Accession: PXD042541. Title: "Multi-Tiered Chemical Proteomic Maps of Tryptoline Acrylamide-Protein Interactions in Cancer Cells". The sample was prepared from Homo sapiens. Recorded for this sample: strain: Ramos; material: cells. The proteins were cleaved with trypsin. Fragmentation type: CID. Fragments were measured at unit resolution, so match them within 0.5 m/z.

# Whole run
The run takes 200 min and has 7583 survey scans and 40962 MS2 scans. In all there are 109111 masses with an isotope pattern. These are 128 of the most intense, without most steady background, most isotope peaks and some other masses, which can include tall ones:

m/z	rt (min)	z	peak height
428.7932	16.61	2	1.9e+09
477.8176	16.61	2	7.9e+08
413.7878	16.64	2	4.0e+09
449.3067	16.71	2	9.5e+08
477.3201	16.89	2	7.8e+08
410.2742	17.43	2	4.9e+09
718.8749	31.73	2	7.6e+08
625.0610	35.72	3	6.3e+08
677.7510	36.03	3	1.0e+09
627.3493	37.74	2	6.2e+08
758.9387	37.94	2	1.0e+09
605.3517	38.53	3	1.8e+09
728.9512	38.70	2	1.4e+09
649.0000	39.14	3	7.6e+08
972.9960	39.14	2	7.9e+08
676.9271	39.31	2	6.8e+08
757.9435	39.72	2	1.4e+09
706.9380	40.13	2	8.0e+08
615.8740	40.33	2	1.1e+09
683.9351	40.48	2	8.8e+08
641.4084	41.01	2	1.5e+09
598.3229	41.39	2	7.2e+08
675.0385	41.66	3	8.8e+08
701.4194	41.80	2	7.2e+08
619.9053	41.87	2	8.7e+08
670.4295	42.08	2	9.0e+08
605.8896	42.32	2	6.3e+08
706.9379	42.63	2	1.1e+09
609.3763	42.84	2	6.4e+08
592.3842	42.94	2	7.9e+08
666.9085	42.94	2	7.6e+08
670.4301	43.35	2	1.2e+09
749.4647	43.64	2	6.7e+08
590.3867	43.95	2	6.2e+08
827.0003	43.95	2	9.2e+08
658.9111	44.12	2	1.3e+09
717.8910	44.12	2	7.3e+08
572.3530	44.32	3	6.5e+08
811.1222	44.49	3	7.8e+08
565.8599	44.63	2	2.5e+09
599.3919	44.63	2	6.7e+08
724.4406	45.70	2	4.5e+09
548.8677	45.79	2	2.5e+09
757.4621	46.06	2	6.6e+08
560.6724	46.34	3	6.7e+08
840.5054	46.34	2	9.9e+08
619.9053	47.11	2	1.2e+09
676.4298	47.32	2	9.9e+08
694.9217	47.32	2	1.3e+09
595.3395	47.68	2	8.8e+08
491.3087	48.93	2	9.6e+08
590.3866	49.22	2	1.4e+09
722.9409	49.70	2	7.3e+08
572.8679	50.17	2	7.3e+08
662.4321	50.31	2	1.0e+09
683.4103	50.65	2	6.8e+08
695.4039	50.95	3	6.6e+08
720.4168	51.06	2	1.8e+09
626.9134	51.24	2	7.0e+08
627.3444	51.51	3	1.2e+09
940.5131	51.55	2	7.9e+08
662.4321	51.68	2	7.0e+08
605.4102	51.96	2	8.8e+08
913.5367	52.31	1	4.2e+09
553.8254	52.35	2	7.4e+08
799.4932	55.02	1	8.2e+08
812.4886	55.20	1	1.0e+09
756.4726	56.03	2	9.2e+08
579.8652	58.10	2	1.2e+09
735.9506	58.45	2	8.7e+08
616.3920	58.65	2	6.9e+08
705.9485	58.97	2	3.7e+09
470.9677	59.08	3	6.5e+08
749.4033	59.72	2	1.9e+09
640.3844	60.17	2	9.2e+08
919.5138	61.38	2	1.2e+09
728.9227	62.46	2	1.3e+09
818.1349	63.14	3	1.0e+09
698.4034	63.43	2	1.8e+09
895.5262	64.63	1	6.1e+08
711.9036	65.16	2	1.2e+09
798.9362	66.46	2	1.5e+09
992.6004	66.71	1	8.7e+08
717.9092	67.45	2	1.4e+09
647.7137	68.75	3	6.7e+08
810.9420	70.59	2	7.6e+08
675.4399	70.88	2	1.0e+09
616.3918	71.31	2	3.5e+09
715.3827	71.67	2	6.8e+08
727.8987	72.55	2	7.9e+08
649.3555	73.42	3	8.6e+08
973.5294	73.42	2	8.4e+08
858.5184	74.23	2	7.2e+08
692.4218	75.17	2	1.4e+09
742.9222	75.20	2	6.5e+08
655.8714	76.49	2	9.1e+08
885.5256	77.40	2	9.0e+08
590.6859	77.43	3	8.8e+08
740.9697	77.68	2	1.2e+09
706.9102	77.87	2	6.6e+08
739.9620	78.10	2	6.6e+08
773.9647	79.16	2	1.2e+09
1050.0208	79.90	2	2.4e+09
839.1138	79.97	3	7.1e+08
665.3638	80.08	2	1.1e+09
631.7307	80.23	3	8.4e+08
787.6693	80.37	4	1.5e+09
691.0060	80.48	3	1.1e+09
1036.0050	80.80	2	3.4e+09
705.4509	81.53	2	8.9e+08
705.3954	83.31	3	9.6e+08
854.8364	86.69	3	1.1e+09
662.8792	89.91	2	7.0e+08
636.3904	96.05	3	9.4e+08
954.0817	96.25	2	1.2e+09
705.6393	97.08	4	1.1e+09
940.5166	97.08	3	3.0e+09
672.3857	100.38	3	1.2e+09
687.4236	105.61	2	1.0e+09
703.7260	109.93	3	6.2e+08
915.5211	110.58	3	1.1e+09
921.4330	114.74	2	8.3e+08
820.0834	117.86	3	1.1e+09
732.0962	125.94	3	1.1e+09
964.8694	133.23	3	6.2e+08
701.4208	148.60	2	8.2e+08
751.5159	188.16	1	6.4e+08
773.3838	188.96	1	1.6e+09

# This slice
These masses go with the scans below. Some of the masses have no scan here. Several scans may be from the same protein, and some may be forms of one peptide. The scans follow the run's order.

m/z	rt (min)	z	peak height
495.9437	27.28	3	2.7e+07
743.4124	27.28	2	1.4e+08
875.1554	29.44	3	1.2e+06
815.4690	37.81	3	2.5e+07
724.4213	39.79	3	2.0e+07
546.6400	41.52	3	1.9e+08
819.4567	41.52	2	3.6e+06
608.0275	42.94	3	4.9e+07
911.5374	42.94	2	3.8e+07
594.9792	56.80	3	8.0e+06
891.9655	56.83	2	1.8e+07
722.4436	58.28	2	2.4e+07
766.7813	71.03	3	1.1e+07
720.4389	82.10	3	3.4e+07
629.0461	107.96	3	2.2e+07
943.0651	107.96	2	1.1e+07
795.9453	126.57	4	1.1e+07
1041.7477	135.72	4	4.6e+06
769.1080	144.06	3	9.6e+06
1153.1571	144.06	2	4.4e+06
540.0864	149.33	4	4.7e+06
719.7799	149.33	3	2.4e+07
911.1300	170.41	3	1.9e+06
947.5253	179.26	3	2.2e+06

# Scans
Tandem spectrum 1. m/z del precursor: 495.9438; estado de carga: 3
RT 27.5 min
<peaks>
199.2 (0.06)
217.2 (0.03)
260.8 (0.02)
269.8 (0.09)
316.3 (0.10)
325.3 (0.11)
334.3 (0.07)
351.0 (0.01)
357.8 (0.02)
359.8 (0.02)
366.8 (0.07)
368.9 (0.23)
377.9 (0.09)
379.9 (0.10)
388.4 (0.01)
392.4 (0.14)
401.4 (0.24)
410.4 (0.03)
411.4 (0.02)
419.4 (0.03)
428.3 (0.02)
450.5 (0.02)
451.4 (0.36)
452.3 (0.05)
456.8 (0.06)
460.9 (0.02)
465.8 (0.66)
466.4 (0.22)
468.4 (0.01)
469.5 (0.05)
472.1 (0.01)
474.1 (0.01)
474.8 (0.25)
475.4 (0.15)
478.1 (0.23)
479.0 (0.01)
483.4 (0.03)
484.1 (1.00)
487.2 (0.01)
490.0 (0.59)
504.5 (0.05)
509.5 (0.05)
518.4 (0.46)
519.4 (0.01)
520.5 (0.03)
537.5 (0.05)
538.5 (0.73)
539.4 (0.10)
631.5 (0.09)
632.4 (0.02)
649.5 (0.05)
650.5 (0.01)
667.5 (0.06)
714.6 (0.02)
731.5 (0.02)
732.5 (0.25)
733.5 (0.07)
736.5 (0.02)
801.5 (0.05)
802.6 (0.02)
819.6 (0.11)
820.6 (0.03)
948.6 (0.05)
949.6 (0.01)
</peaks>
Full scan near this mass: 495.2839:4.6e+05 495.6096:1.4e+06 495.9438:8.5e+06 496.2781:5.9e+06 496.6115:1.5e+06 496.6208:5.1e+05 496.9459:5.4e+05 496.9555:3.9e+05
Assignment: (+304.21)-YYTSESK(+304.21)
Conf.: 99%
Fragment annotation: y(2) 2+ (269.8), b(2) 2+ (316.3), y(3) 2+ (334.3), y(4)-H2O 2+ (368.9), y(4) 2+ (377.9), b(4)-H2O 2+ (401.4), b(4) 2+ (410.4), y(5)-H2O 2+ (419.4), y(5) 2+ (428.3), y(1) (451.4), y(1) iso1 (452.3), b(5)-H2O 2+ (465.8), b(1) (468.4), b(5) 2+ (474.8), p-H2O 3+ (490.0), b(6)-H2O 2+ (509.5), b(6) 2+ (518.4), y(2)-H2O (520.5), y(2) (538.5), y(2) iso1 (539.4), b(2) (631.5), b(2) iso1 (632.4), y(3)-H2O (649.5), y(3)-H2O iso1 (650.5), y(3) (667.5), b(3)-H2O (714.6), b(3) (732.5), b(3) iso1 (733.5), y(4)-H2O (736.5), b(4)-H2O (801.5), b(4)-H2O iso1 (802.6), b(4) (819.6), b(4) iso1 (820.6), b(5) (948.6), b(5) iso1 (949.6)

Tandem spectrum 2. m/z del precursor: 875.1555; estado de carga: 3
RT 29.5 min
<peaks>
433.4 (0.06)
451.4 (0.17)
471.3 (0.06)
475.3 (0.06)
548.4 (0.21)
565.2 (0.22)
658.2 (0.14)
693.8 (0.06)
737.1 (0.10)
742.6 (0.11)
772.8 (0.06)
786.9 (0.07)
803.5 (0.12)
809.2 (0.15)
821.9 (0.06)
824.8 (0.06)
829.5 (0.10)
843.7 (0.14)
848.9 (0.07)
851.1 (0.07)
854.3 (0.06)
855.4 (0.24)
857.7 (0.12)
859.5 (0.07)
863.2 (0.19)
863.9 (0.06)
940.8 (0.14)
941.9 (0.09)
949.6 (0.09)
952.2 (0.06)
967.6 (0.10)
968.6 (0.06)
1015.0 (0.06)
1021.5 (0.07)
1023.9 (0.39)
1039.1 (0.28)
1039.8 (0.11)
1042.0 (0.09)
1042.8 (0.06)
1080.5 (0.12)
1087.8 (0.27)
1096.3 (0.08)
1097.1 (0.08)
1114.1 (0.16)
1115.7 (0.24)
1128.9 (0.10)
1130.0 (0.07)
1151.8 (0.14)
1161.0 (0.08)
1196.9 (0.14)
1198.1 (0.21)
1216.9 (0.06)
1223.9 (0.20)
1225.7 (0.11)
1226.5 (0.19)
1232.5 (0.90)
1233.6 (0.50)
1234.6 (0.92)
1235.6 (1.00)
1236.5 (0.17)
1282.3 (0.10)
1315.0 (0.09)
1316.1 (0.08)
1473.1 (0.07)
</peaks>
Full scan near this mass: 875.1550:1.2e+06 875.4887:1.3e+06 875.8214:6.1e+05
Assignment: (+304.21)-QDSSSASLASAGESTGK(+304.21)K(+304.21)
Conf.: 99%
Fragment annotation: b(1) (433.4), y(1) (451.4), b(2) (548.4), y(5) 2+ (565.2), y(9) 2+ (737.1), y(10) 2+ (772.8), y(3) (940.8), y(3) iso1 (941.9), b(7)-H2O (949.6), b(7) (967.6), b(7) iso1 (968.6), y(4)-H2O (1023.9), y(17) 2+ (1096.3), y(5) (1128.9), y(5) iso1 (1130.0), b(9) (1151.8), y(7) (1315.0), y(7) iso1 (1316.1)

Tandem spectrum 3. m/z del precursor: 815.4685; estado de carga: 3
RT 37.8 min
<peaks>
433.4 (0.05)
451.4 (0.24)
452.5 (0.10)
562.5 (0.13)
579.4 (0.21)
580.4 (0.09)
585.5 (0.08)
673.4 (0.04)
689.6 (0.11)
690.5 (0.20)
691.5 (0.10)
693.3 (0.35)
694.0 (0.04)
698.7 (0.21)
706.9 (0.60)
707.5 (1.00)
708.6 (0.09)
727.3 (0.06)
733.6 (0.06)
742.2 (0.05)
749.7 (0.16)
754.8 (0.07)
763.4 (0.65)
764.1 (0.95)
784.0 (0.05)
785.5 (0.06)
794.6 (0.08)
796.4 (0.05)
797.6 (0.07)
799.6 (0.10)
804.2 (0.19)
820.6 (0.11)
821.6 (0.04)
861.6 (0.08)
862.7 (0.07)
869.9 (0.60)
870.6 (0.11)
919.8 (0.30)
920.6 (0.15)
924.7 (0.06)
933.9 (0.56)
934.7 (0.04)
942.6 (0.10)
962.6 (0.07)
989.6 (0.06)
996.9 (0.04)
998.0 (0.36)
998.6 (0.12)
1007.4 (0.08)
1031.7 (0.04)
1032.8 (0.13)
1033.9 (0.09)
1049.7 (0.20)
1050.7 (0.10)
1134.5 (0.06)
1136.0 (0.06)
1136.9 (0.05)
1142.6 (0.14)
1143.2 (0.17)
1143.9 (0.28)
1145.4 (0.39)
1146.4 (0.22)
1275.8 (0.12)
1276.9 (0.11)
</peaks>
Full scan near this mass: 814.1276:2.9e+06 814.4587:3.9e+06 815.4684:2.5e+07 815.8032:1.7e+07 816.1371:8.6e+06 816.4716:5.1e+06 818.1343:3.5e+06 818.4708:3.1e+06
Assignment: (+304.21)-QAQTQTSPEHLVLQQK(+304.21)
Conf.: 99%
Fragment annotation: b(1) (433.4), y(1) (451.4), y(1) iso1 (452.5), y(2)-NH3 (562.5), y(2) (579.4), y(2) iso1 (580.4), y(7) 2+ (585.5), y(3)-H2O or y(9)-H2O 2+ (689.6), y(3)-NH3 (690.5), y(3)-NH3 iso1 (691.5), y(9) 2+ (698.7), b(10) 2+ (706.9), y(3) (707.5), y(3) iso1 (708.6), b(4) (733.6), y(10) 2+ (742.2), b(11) 2+ (763.4), b(12)-H2O 2+ (804.2), y(4) (820.6), y(4) iso1 (821.6), b(5) (861.6), b(13) 2+ (869.9), y(5) (919.8), y(5) iso1 (920.6), b(14)-H2O 2+ (924.7), b(14) 2+ (933.9), a(6) (934.7), b(6) (962.6), b(15) 2+ (998.0), b(7)-H2O (1031.7), y(6) (1032.8), y(6) iso1 (1033.9), b(7) (1049.7), b(7) iso1 (1050.7), b(9) (1275.8), b(9) iso1 (1276.9)

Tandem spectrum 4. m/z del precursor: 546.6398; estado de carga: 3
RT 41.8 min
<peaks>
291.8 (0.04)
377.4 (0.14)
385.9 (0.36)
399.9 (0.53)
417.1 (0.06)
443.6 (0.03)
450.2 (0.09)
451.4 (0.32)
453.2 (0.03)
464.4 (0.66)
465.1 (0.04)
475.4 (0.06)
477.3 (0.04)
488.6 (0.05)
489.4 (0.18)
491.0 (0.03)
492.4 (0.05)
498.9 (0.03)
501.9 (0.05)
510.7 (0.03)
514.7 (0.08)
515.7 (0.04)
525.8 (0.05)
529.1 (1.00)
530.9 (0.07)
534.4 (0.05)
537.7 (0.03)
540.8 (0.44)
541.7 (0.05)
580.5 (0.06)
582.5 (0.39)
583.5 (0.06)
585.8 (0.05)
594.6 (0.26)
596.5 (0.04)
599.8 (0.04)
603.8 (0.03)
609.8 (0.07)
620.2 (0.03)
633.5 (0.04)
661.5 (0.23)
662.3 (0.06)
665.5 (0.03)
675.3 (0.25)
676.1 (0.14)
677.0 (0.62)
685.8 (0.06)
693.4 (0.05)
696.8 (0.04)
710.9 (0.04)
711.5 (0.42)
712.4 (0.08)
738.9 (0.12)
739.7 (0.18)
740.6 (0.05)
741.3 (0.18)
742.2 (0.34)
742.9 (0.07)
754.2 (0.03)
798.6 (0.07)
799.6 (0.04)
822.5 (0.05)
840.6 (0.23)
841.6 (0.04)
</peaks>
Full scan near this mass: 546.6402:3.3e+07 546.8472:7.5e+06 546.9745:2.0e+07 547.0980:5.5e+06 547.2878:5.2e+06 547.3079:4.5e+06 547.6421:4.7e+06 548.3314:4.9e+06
Assignment: (+304.21)-GLWHEEMK(+304.21)
Conf.: 99%
Fragment annotation: b(4) 2+ (399.9), y(1) (451.4), b(5) 2+ (464.4), b(2) (475.4), y(5) 2+ (489.4), b(6) 2+ (529.1), p-H2O 3+ (540.8), y(2) (582.5), y(2) iso1 (583.5), b(7) 2+ (594.6), a(3) (633.5), b(3) (661.5), y(3)-H2O (693.4), y(3) (711.5), y(3) iso1 (712.4), b(4) (798.6), b(4) iso1 (799.6), y(4) (840.6), y(4) iso1 (841.6)

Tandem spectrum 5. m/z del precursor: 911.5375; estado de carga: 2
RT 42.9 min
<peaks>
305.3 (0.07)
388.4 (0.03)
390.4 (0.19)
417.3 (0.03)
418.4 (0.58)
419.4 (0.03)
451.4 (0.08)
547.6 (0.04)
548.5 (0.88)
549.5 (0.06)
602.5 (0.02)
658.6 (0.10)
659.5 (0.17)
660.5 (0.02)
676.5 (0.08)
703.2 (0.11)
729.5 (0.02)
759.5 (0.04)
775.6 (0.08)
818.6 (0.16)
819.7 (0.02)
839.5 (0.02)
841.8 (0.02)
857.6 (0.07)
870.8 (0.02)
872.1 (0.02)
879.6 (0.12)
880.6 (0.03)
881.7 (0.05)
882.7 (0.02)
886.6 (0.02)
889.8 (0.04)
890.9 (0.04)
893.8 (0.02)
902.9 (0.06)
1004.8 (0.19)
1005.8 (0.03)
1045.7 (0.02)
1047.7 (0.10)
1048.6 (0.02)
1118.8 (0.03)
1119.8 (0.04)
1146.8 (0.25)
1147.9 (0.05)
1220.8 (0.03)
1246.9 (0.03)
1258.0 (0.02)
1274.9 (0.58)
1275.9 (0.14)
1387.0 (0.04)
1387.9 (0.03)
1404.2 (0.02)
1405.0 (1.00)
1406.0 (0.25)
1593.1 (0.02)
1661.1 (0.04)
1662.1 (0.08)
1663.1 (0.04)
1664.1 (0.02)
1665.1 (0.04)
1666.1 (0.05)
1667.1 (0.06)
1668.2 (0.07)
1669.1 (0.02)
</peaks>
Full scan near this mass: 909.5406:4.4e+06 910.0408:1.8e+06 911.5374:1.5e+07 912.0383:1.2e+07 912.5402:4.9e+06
Assignment: (+304.21)-IPSTDTQVQPK(+304.21)
Conf.: 99%
Fragment annotation: a(1) (390.4), b(1) (418.4), b(1) iso1 (419.4), y(1) (451.4), y(2) (548.5), y(2) iso1 (549.5), b(3) (602.5), y(3)-H2O (658.6), y(3)-NH3 (659.5), y(3)-NH3 iso1 (660.5), y(3) (676.5), y(10) 2+ (703.2), y(4) (775.6), b(5) (818.6), b(5) iso1 (819.7), y(5)-NH3 (886.6), y(6) (1004.8), y(6) iso1 (1005.8), b(7) (1047.7), b(7) iso1 (1048.6), a(8) (1118.8), y(7) (1119.8), b(8) (1146.8), b(8) iso1 (1147.9), y(8) (1220.8), a(9) (1246.9), b(9) (1274.9), b(9) iso1 (1275.9), y(10) (1405.0), y(10) iso1 (1406.0)

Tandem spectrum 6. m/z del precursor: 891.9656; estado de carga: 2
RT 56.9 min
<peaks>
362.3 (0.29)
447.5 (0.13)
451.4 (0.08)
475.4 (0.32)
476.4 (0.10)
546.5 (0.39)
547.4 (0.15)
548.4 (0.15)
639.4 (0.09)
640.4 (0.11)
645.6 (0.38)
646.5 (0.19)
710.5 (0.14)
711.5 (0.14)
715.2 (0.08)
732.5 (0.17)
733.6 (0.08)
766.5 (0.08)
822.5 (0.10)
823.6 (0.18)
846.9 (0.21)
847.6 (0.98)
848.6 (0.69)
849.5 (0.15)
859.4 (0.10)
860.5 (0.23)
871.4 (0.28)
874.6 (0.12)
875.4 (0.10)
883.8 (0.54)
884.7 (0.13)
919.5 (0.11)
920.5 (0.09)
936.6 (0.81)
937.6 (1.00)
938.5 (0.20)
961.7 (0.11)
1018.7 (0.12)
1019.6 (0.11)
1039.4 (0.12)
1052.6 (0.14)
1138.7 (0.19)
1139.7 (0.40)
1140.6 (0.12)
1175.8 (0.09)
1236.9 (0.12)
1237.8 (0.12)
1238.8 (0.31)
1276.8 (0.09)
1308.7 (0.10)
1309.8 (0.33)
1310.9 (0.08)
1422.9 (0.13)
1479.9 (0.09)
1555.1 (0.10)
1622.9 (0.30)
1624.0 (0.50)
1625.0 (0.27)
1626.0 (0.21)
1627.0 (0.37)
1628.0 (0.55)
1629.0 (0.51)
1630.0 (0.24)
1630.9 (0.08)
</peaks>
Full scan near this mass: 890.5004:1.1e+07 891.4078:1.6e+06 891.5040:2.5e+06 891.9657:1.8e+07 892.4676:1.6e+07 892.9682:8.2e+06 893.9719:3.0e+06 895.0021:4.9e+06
Assignment: (+304.21)-GLAVSDNGPC(+57.02)LGYR
Conf.: 99%
Fragment annotation: b(1) (362.3), a(2) (447.5), b(2) (475.4), b(2) iso1 (476.4), b(3) (546.5), b(3) iso1 (547.4), b(4) (645.6), b(4) iso1 (646.5), y(13) 2+ (711.5), b(5) (732.5), b(5) iso1 (733.6), y(7) (822.5), b(6) (847.6), b(6) iso1 (848.6), y(8)-NH3 (919.5), y(8) (936.6), b(7) (961.7), b(8) (1018.7), y(10) (1138.7), y(12) (1308.7)

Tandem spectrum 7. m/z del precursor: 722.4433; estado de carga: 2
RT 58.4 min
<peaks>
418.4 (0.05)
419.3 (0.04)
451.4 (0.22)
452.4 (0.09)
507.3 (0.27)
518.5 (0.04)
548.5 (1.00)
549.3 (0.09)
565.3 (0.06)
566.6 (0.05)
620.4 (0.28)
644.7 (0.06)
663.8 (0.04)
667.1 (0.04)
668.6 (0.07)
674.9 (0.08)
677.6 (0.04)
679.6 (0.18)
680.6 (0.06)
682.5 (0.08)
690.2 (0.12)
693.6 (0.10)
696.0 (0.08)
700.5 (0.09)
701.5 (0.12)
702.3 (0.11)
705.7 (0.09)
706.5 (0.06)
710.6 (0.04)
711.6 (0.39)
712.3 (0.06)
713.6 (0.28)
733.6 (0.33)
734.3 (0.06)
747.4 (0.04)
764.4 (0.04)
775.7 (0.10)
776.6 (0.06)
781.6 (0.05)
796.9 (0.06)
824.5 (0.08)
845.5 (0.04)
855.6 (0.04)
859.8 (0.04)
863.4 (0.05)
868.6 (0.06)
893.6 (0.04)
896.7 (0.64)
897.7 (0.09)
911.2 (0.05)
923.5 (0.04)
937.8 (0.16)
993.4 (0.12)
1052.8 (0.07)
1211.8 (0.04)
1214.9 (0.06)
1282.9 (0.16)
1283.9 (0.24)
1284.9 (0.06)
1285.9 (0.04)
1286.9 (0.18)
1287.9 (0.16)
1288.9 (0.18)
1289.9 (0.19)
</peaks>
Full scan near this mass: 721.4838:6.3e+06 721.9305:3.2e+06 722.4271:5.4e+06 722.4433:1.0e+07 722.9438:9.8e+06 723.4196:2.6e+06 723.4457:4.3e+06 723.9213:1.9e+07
Assignment: (+304.21)-SDILYPK(+304.21)
Conf.: 99%
Fragment annotation: y(1) (451.4), y(1) iso1 (452.4), b(2) (507.3), y(2) (548.5), y(2) iso1 (549.3), b(3) (620.4), y(3)-H2O (693.6), y(3) (711.6), p-H2O 2+ (713.6), b(4) (733.6), y(4) (824.5), a(5) (868.6), b(5) (896.7), b(5) iso1 (897.7), y(5) (937.8), y(6) (1052.8)

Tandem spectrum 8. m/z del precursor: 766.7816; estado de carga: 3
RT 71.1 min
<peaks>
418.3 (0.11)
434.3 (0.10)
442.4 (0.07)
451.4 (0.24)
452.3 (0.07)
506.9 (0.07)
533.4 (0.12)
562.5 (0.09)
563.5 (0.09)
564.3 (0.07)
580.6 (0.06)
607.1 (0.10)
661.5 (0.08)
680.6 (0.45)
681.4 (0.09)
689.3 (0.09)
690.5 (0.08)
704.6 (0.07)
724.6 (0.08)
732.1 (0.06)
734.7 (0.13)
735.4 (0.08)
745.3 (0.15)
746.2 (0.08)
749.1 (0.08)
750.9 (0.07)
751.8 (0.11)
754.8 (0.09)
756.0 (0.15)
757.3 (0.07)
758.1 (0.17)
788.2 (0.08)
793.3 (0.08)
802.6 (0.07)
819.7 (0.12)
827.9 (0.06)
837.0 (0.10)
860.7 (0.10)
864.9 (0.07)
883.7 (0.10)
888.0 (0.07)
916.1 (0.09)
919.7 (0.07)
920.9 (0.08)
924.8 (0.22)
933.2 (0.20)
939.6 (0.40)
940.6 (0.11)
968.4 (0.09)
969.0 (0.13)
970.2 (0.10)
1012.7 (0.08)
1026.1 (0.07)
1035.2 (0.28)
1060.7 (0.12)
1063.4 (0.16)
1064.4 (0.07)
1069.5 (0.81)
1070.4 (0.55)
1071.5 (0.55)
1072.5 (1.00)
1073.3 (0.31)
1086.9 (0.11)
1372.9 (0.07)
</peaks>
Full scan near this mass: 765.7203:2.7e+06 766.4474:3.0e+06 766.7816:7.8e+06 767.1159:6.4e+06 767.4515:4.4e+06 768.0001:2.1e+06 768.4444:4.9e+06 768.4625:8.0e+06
Assignment: (+304.21)-EVQYDFSLEK(+304.21)K(+304.21)
Conf.: 99%
Fragment annotation: b(1) (434.3), y(2) 2+ (442.4), y(1) (451.4), y(1) iso1 (452.3), y(3) 2+ (506.9), b(2) (533.4), y(5) 2+ (607.1), b(3) (661.5), y(6) 2+ (680.6), y(8) 2+ (819.7), y(2) or y(9) 2+ (883.7), y(10) 2+ (933.2), b(5) (939.6), b(5) iso1 (940.6), y(3) (1012.7)

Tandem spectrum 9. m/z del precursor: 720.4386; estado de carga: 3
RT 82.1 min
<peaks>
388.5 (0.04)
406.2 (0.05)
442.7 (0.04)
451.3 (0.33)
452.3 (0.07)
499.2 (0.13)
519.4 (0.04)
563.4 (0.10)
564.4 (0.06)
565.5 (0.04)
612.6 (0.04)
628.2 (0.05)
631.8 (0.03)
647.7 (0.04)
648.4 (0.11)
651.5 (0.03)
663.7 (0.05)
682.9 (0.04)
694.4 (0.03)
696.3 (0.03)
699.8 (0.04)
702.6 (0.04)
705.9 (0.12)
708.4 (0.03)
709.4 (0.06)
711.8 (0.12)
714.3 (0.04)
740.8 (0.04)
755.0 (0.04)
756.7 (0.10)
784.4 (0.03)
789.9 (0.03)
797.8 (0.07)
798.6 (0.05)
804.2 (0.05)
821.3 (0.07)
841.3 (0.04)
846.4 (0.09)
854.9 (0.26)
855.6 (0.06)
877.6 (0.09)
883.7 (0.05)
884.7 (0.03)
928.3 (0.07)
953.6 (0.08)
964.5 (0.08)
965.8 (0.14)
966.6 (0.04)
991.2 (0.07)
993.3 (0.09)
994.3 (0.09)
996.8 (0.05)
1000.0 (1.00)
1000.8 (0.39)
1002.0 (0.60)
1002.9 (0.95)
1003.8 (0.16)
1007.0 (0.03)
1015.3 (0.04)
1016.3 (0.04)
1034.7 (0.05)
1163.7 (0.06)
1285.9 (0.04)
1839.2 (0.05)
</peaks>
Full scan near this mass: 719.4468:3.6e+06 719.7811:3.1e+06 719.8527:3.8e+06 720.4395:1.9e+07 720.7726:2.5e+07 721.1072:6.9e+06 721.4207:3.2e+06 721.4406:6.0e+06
Assignment: (+304.21)-TIEWAEEIK(+304.21)K(+304.21)
Conf.: 99%
Fragment annotation: b(1) (406.2), y(1) (451.3), y(1) iso1 (452.3), y(3) 2+ or y(7)-NH3 3+ (499.2), b(2) (519.4), y(4) 2+ (563.4), y(5) 2+ (628.2), b(3) (648.4), y(6) 2+ (663.7), y(7) 2+ (756.7), y(8) 2+ (821.3), b(9)-H2O 2+ or b(9)-NH3 2+ (846.4), b(9) 2+ (854.9), y(9) 2+ (877.6), y(2) (883.7), y(2) iso1 (884.7), y(3) (996.8), b(6) (1034.7), b(7) (1163.7)

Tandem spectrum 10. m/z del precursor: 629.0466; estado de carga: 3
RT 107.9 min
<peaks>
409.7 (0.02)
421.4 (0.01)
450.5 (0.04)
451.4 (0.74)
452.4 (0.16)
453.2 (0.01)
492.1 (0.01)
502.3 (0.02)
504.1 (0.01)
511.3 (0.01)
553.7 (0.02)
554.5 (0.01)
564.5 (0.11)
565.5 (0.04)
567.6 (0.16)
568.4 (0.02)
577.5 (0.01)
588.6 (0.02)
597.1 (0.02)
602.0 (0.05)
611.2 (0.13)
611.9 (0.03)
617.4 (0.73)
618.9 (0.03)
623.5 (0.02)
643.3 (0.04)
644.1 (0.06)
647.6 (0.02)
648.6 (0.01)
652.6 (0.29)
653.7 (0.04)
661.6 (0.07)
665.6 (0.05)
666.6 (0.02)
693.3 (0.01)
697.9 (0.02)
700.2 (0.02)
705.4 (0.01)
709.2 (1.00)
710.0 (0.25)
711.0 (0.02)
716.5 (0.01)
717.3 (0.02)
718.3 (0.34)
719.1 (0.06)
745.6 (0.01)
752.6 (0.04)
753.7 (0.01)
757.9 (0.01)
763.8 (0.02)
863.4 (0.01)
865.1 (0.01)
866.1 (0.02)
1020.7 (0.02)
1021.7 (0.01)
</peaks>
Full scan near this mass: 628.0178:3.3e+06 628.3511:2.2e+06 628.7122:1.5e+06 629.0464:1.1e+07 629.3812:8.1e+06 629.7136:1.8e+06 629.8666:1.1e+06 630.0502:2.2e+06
Assignment: (+304.21)-TLEGLSDLSTIK(+304.21)
Conf.: 99%
Fragment annotation: y(1) (451.4), y(1) iso1 (452.4), y(2) (564.5), y(2) iso1 (565.5), b(8) 2+ (567.6), b(9)-H2O 2+ (602.0), b(9) 2+ or y(9)-NH3 2+ (611.2), b(10)-H2O 2+ (652.6), b(10) 2+ (661.6), y(3) (665.6), y(3) iso1 (666.6), b(11)-H2O 2+ (709.2), b(11) 2+ (718.3), y(4) (752.6), y(4) iso1 (753.7), b(7) (1020.7), b(7) iso1 (1021.7)

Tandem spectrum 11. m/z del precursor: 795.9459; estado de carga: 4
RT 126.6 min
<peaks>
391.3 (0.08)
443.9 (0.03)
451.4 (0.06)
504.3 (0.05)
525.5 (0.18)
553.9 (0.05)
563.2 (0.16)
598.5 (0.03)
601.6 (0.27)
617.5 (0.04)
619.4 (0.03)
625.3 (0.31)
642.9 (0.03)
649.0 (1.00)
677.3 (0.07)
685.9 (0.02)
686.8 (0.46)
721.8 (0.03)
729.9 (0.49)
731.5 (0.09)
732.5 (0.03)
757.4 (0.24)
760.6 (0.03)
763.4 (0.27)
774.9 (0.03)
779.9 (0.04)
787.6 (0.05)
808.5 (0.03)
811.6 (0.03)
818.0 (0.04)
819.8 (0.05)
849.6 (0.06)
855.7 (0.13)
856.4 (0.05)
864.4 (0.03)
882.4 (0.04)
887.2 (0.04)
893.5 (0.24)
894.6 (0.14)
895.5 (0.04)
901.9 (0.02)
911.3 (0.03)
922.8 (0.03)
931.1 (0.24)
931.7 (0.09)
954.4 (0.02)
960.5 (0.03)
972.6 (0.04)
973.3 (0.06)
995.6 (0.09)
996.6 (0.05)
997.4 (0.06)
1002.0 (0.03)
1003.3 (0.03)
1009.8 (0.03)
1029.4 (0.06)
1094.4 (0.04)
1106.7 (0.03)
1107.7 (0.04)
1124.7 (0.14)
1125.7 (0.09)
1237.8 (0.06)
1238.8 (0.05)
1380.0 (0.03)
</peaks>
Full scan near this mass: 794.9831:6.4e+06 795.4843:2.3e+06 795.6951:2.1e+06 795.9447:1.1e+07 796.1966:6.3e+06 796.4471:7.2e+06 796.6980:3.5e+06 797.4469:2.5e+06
Assignment: (+304.21)-VSVGIHK(+304.21)EDIDAAIETYNLLSER
Conf.: 99%
Fragment annotation: y(3) (391.3), y(4) (504.3), y(9) 2+ or b(10) 3+ (563.2), b(11) 3+ (601.6), y(5) (617.5), b(12) 3+ (625.3), b(13) 3+ (649.0), b(14) 3+ (686.8), b(15) 3+ or b(8) 2+ (729.9), y(6) (731.5), b(5) (760.6), b(16) 3+ (763.4), b(9) 2+ (787.6), b(18) 3+ (855.7), b(19) 3+ (893.5), y(7) (894.6), y(7) iso1 (895.5), b(20) 3+ (931.1), b(13) 2+ (972.6), y(8) (995.6), y(8) iso1 (996.6), b(14) 2+ (1029.4), y(9)-H2O (1106.7), y(9) (1124.7), y(9) iso1 (1125.7), y(10) (1237.8), y(10) iso1 (1238.8)

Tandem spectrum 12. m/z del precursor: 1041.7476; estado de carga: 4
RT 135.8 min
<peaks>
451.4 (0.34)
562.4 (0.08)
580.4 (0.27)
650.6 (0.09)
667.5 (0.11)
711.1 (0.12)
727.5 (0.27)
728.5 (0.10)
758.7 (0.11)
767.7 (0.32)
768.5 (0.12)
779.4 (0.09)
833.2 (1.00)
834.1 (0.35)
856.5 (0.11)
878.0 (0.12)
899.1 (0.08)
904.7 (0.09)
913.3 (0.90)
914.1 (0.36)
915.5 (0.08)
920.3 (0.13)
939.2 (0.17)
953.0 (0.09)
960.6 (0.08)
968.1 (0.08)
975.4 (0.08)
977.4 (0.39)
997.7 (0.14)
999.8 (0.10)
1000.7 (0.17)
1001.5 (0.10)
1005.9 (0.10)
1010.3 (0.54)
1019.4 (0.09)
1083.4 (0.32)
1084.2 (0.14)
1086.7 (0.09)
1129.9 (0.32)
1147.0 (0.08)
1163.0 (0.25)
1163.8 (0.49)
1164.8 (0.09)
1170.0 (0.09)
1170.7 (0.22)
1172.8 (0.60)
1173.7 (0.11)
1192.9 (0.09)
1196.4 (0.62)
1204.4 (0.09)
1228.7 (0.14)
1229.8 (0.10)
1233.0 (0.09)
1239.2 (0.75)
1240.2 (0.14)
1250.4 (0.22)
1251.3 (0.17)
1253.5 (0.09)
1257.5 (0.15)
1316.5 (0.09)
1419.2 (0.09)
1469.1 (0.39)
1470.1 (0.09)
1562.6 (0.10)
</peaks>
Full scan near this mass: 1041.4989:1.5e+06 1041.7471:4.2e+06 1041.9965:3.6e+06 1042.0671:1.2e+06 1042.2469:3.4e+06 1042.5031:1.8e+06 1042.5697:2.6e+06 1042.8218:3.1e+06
Assignment: (+304.21)-RVETNQDWSLMC(+57.02)PNEC(+57.02)PGLDEVWGEEFEK(+304.21) with an M+1 precursor
Conf.: 50%
Also possible: (+304.21)-RVETN(+0.98)QDWSLMC(+57.02)PNEC(+57.02)PGLDEVWGEEFEK(+304.21) [15%]; (+304.21)-RVETNQDWSLMC(+57.02)PN(+0.98)EC(+57.02)PGLDEVWGEEFEK(+304.21) [10%]; (+304.21)-RVETNQ(+0.98)DWSLMC(+57.02)PNEC(+57.02)PGLDEVWGEEFEK(+304.21) [10%]
Fragment annotation under the best match: y(1) (451.4), y(2)-H2O (562.4), y(2) (580.4), b(8) 2+ (667.5), b(9) 2+ (711.1), y(3) (727.5), y(3) iso1 (728.5), b(10) 2+ (767.7), b(11) 2+ (833.2), y(4) (856.5), b(5) (904.7), b(12) 2+ (913.3), y(13) 2+ (920.3), b(15) 2+ (1083.4), b(16) 2+ (1163.0), y(17) 2+ (1170.0), y(7) (1228.7), y(7) iso1 (1229.8), y(18) 2+ (1250.4)

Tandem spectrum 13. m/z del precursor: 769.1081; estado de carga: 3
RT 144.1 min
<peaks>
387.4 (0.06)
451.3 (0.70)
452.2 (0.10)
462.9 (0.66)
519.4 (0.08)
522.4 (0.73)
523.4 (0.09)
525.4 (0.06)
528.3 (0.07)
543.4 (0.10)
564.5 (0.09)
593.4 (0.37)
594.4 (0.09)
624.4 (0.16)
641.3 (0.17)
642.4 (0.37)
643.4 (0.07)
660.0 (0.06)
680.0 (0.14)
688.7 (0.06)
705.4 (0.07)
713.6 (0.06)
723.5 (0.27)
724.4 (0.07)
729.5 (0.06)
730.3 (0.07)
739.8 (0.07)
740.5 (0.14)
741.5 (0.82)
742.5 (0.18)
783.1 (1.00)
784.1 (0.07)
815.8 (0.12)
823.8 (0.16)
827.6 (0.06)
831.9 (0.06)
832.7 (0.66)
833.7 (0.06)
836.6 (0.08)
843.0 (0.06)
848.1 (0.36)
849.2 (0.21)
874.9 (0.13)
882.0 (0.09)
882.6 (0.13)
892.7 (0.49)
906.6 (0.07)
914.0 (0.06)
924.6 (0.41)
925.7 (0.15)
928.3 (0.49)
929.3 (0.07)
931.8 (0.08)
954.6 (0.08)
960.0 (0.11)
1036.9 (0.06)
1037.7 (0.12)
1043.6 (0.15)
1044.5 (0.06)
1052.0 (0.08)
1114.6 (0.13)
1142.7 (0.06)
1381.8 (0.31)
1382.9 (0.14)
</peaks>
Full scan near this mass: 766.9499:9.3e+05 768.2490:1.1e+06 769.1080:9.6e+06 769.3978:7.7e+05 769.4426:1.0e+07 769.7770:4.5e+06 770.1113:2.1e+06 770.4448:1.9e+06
Assignment: SSLVGVVVPDTDVLPSFAAK(+304.21)
Conf.: 99%
Fragment annotation: b(4) (387.4), y(1) (451.3), y(1) iso1 (452.2), y(6) 2+ (462.9), y(2) (522.4), y(2) iso1 (523.4), b(6)-H2O (525.4), b(6) (543.4), y(3) (593.4), y(3) iso1 (594.4), b(7)-H2O (624.4), b(7) (642.4), b(7) iso1 (643.4), a(8) (713.6), b(8)-H2O or y(4)-NH3 (723.5), y(4) (740.5), b(8) (741.5), b(8) iso1 (742.5), y(12) 2+ (783.1), y(5) (827.6), y(13) 2+ (832.7), b(17)-H2O 2+ (848.1), y(14) 2+ (882.0), b(18) 2+ (892.7), y(6)-H2O (906.6), y(6) (924.6), y(6) iso1 (925.7), b(19) 2+ (928.3), y(15) 2+ (931.8), y(16) 2+ (960.0), y(7) (1037.7), b(14) (1381.8), b(14) iso1 (1382.9)

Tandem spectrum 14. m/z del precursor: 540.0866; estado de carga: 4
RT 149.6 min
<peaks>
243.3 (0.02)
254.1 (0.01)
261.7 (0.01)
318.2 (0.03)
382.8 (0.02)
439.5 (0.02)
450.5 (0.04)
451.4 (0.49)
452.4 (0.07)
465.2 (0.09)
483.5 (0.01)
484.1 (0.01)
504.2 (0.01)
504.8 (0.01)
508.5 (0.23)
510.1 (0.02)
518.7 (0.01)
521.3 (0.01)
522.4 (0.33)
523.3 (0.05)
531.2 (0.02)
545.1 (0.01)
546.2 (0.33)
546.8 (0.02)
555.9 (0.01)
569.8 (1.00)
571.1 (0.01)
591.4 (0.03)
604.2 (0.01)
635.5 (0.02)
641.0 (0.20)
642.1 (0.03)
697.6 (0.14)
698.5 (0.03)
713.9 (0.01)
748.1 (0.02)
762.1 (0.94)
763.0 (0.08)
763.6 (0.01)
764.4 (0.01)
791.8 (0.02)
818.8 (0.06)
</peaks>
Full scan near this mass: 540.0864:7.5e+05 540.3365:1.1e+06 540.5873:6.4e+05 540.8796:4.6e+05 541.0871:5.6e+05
Assignment: (+304.21)-AEILHEIAVLELAK(+304.21)
Conf.: 99%
Fragment annotation: y(3) 2+ (318.2), y(1) (451.4), y(1) iso1 (452.4), y(2) (522.4), y(2) iso1 (523.3), b(8) 2+ (591.4), y(3) (635.5), b(9) 2+ (641.0), b(10) 2+ (697.6), b(11) 2+ (762.1)

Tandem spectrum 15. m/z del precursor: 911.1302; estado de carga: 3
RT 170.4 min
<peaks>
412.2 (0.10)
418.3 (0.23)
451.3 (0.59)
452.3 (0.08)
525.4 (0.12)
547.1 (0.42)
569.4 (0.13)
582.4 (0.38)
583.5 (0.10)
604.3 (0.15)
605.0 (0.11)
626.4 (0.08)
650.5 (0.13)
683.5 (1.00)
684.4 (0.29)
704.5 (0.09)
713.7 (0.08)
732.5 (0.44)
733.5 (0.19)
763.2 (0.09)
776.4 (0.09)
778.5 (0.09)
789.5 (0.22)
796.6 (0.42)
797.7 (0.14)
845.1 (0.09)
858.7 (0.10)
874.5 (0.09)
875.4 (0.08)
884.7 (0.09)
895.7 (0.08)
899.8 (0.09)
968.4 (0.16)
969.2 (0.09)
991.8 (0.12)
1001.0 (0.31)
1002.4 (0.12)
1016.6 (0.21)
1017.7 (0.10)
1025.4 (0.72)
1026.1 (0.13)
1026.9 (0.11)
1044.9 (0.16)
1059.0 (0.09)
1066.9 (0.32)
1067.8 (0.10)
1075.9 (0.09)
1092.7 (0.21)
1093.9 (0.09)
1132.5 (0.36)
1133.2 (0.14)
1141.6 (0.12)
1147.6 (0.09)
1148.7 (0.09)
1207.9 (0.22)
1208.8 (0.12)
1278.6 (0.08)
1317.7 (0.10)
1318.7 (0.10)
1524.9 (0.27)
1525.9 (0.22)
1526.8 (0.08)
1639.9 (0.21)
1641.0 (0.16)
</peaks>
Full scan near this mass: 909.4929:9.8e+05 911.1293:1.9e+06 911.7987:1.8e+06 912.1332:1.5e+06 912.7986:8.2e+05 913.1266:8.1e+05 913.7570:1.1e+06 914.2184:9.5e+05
Assignment: (+304.21)-LC(+47.98)YGLNM(+15.99)DFVDPAQITMK(+304.21)
Conf.: 90%
Fragment annotation: b(1) (418.3), y(1) (451.3), y(1) iso1 (452.3), y(7) 2+ (547.1), b(2) (569.4), y(2) (582.4), y(2) iso1 (583.5), y(3) (683.5), y(3) iso1 (684.4), a(3) or b(9)-H2O 2+ (704.5), b(9) 2+ (713.7), b(3) (732.5), b(3) iso1 (733.5), b(10) 2+ (763.2), b(4) (789.5), y(4) (796.6), y(4) iso1 (797.7), y(12) 2+ (858.7), a(5) (874.5), b(13)-H2O 2+ (895.7), y(15)-H2O 2+ (991.8), b(6) (1016.6), b(6) iso1 (1017.7), b(15) 2+ (1025.4), b(16)-H2O 2+ (1066.9), b(16) 2+ (1075.9), y(7) (1092.7), y(7) iso1 (1093.9), b(17)-H2O 2+ (1132.5), y(8) (1207.9), y(8) iso1 (1208.8), b(8) (1278.6), b(10) (1524.9), b(10) iso1 (1525.9), b(11) (1639.9), b(11) iso1 (1641.0)

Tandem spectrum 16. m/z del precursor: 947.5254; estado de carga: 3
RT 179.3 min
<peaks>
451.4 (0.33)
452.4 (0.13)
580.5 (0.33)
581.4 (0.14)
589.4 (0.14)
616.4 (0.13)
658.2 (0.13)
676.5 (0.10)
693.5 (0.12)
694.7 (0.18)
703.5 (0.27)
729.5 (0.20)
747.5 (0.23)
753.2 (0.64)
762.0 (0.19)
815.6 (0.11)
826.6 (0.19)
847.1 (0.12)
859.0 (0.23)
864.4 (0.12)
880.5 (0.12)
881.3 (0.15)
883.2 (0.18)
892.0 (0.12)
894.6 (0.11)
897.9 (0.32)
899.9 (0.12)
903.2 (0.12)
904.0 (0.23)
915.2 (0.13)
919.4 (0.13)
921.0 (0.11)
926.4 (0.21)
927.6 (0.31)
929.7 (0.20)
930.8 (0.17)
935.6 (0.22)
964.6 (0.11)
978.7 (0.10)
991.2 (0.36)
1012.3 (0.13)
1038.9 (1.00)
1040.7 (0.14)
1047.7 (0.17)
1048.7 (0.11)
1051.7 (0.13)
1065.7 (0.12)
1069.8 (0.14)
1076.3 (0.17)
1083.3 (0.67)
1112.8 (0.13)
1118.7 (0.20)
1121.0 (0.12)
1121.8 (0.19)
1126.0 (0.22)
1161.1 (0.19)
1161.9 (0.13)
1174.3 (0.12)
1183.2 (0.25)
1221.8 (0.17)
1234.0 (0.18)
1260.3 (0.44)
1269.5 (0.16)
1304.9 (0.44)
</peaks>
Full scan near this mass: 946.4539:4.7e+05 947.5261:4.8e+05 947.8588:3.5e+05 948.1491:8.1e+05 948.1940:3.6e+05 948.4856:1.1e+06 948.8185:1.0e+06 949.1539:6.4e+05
Assignment: (+304.21)-VIQGLYSGVTTVELDTLAAETAATL
Conf.: 90%
Fragment annotation: y(7) (676.5), y(8) (747.5), b(12)-H2O 2+ (753.2), b(12) 2+ (762.0), b(5) (815.6), b(13) 2+ (826.6), b(14) 2+ (883.2), b(6) (978.7), b(16) 2+ (991.2), b(17)-H2O 2+ (1038.9), b(17) 2+ or b(7)-H2O (1047.7), b(7) (1065.7), b(18) 2+ (1083.3), b(19) 2+ (1118.7), b(20) 2+ (1183.2), b(9) (1221.8), b(21) 2+ (1234.0), b(22)-H2O 2+ (1260.3), b(22) 2+ (1269.5), b(23) 2+ (1304.9)

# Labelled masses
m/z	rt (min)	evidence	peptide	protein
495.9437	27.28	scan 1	(+304.21)-YYTSESK(+304.21)	CYB5B
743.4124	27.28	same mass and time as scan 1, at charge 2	(+304.21)-YYTSESK(+304.21)	CYB5B
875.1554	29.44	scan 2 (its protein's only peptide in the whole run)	(+304.21)-QDSSSASLASAGESTGK(+304.21)K(+304.21)	NKTR (rests on one peptide)
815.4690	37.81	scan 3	(+304.21)-QAQTQTSPEHLVLQQK(+304.21)	CIZ1
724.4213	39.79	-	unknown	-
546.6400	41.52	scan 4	(+304.21)-GLWHEEMK(+304.21)	RRM1
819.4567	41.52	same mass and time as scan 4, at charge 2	(+304.21)-GLWHEEMK(+304.21)	RRM1
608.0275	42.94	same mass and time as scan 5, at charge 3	(+304.21)-IPSTDTQVQPK(+304.21)	CIZ1
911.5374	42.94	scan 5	(+304.21)-IPSTDTQVQPK(+304.21)	CIZ1
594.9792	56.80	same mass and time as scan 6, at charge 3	(+304.21)-GLAVSDNGPC(+57.02)LGYR	ACSL5
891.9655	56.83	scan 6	(+304.21)-GLAVSDNGPC(+57.02)LGYR	ACSL5
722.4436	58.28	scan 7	(+304.21)-SDILYPK(+304.21)	POLR3E
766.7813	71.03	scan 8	(+304.21)-EVQYDFSLEK(+304.21)K(+304.21)	UBAP1
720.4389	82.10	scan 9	(+304.21)-TIEWAEEIK(+304.21)K(+304.21)	UBAP1
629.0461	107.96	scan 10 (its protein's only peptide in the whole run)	(+304.21)-TLEGLSDLSTIK(+304.21)	PIAS2 (rests on one peptide)
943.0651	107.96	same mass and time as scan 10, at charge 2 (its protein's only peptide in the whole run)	(+304.21)-TLEGLSDLSTIK(+304.21)	PIAS2 (rests on one peptide)
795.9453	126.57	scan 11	(+304.21)-VSVGIHK(+304.21)EDIDAAIETYNLLSER	RRM1
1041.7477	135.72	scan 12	(+304.21)-RVETNQDWSLMC(+57.02)PNEC(+57.02)PGLDEVWGEEFEK(+304.21) with an M+1 precursor (only a guess)	RRM1, if the peptide is right
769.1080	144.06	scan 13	SSLVGVVVPDTDVLPSFAAK(+304.21)	ACSL5
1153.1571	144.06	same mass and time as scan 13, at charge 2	SSLVGVVVPDTDVLPSFAAK(+304.21)	ACSL5
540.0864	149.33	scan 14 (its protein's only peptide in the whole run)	(+304.21)-AEILHEIAVLELAK(+304.21)	STK17B (rests on one peptide)
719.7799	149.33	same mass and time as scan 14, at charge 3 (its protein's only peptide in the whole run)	(+304.21)-AEILHEIAVLELAK(+304.21)	STK17B (rests on one peptide)
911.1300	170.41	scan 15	(+304.21)-LC(+47.98)YGLNM(+15.99)DFVDPAQITMK(+304.21)	RRM1
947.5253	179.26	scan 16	(+304.21)-VIQGLYSGVTTVELDTLAAETAATL	RRM1

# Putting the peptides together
- Scans 3 and 5: 2 peptides of Cip1-interacting zinc finger protein (CIZ1, Q9ULV3). These scans cover residues 330-340 and 344-359 of its 898 residues.
- Scans 4, 11, 15 and 16: 4 peptides of Ribonucleoside-diphosphate reductase large subunit (RRM1, P23921). These scans cover residues 25-67, 174-196 and 649-656 of its 792 residues. Scan 12 may belong here too.
- Scans 6 and 13: 2 peptides of Long-chain-fatty-acid--CoA ligase 5 (ACSL5, Q9ULC5). These scans cover residues 84-97 and 580-599 of its 683 residues.
- Scans 8 and 9: 2 peptides of Ubiquitin-associated protein 1 (UBAP1, Q9NZ09). These scans cover residues 51-71 of its 502 residues.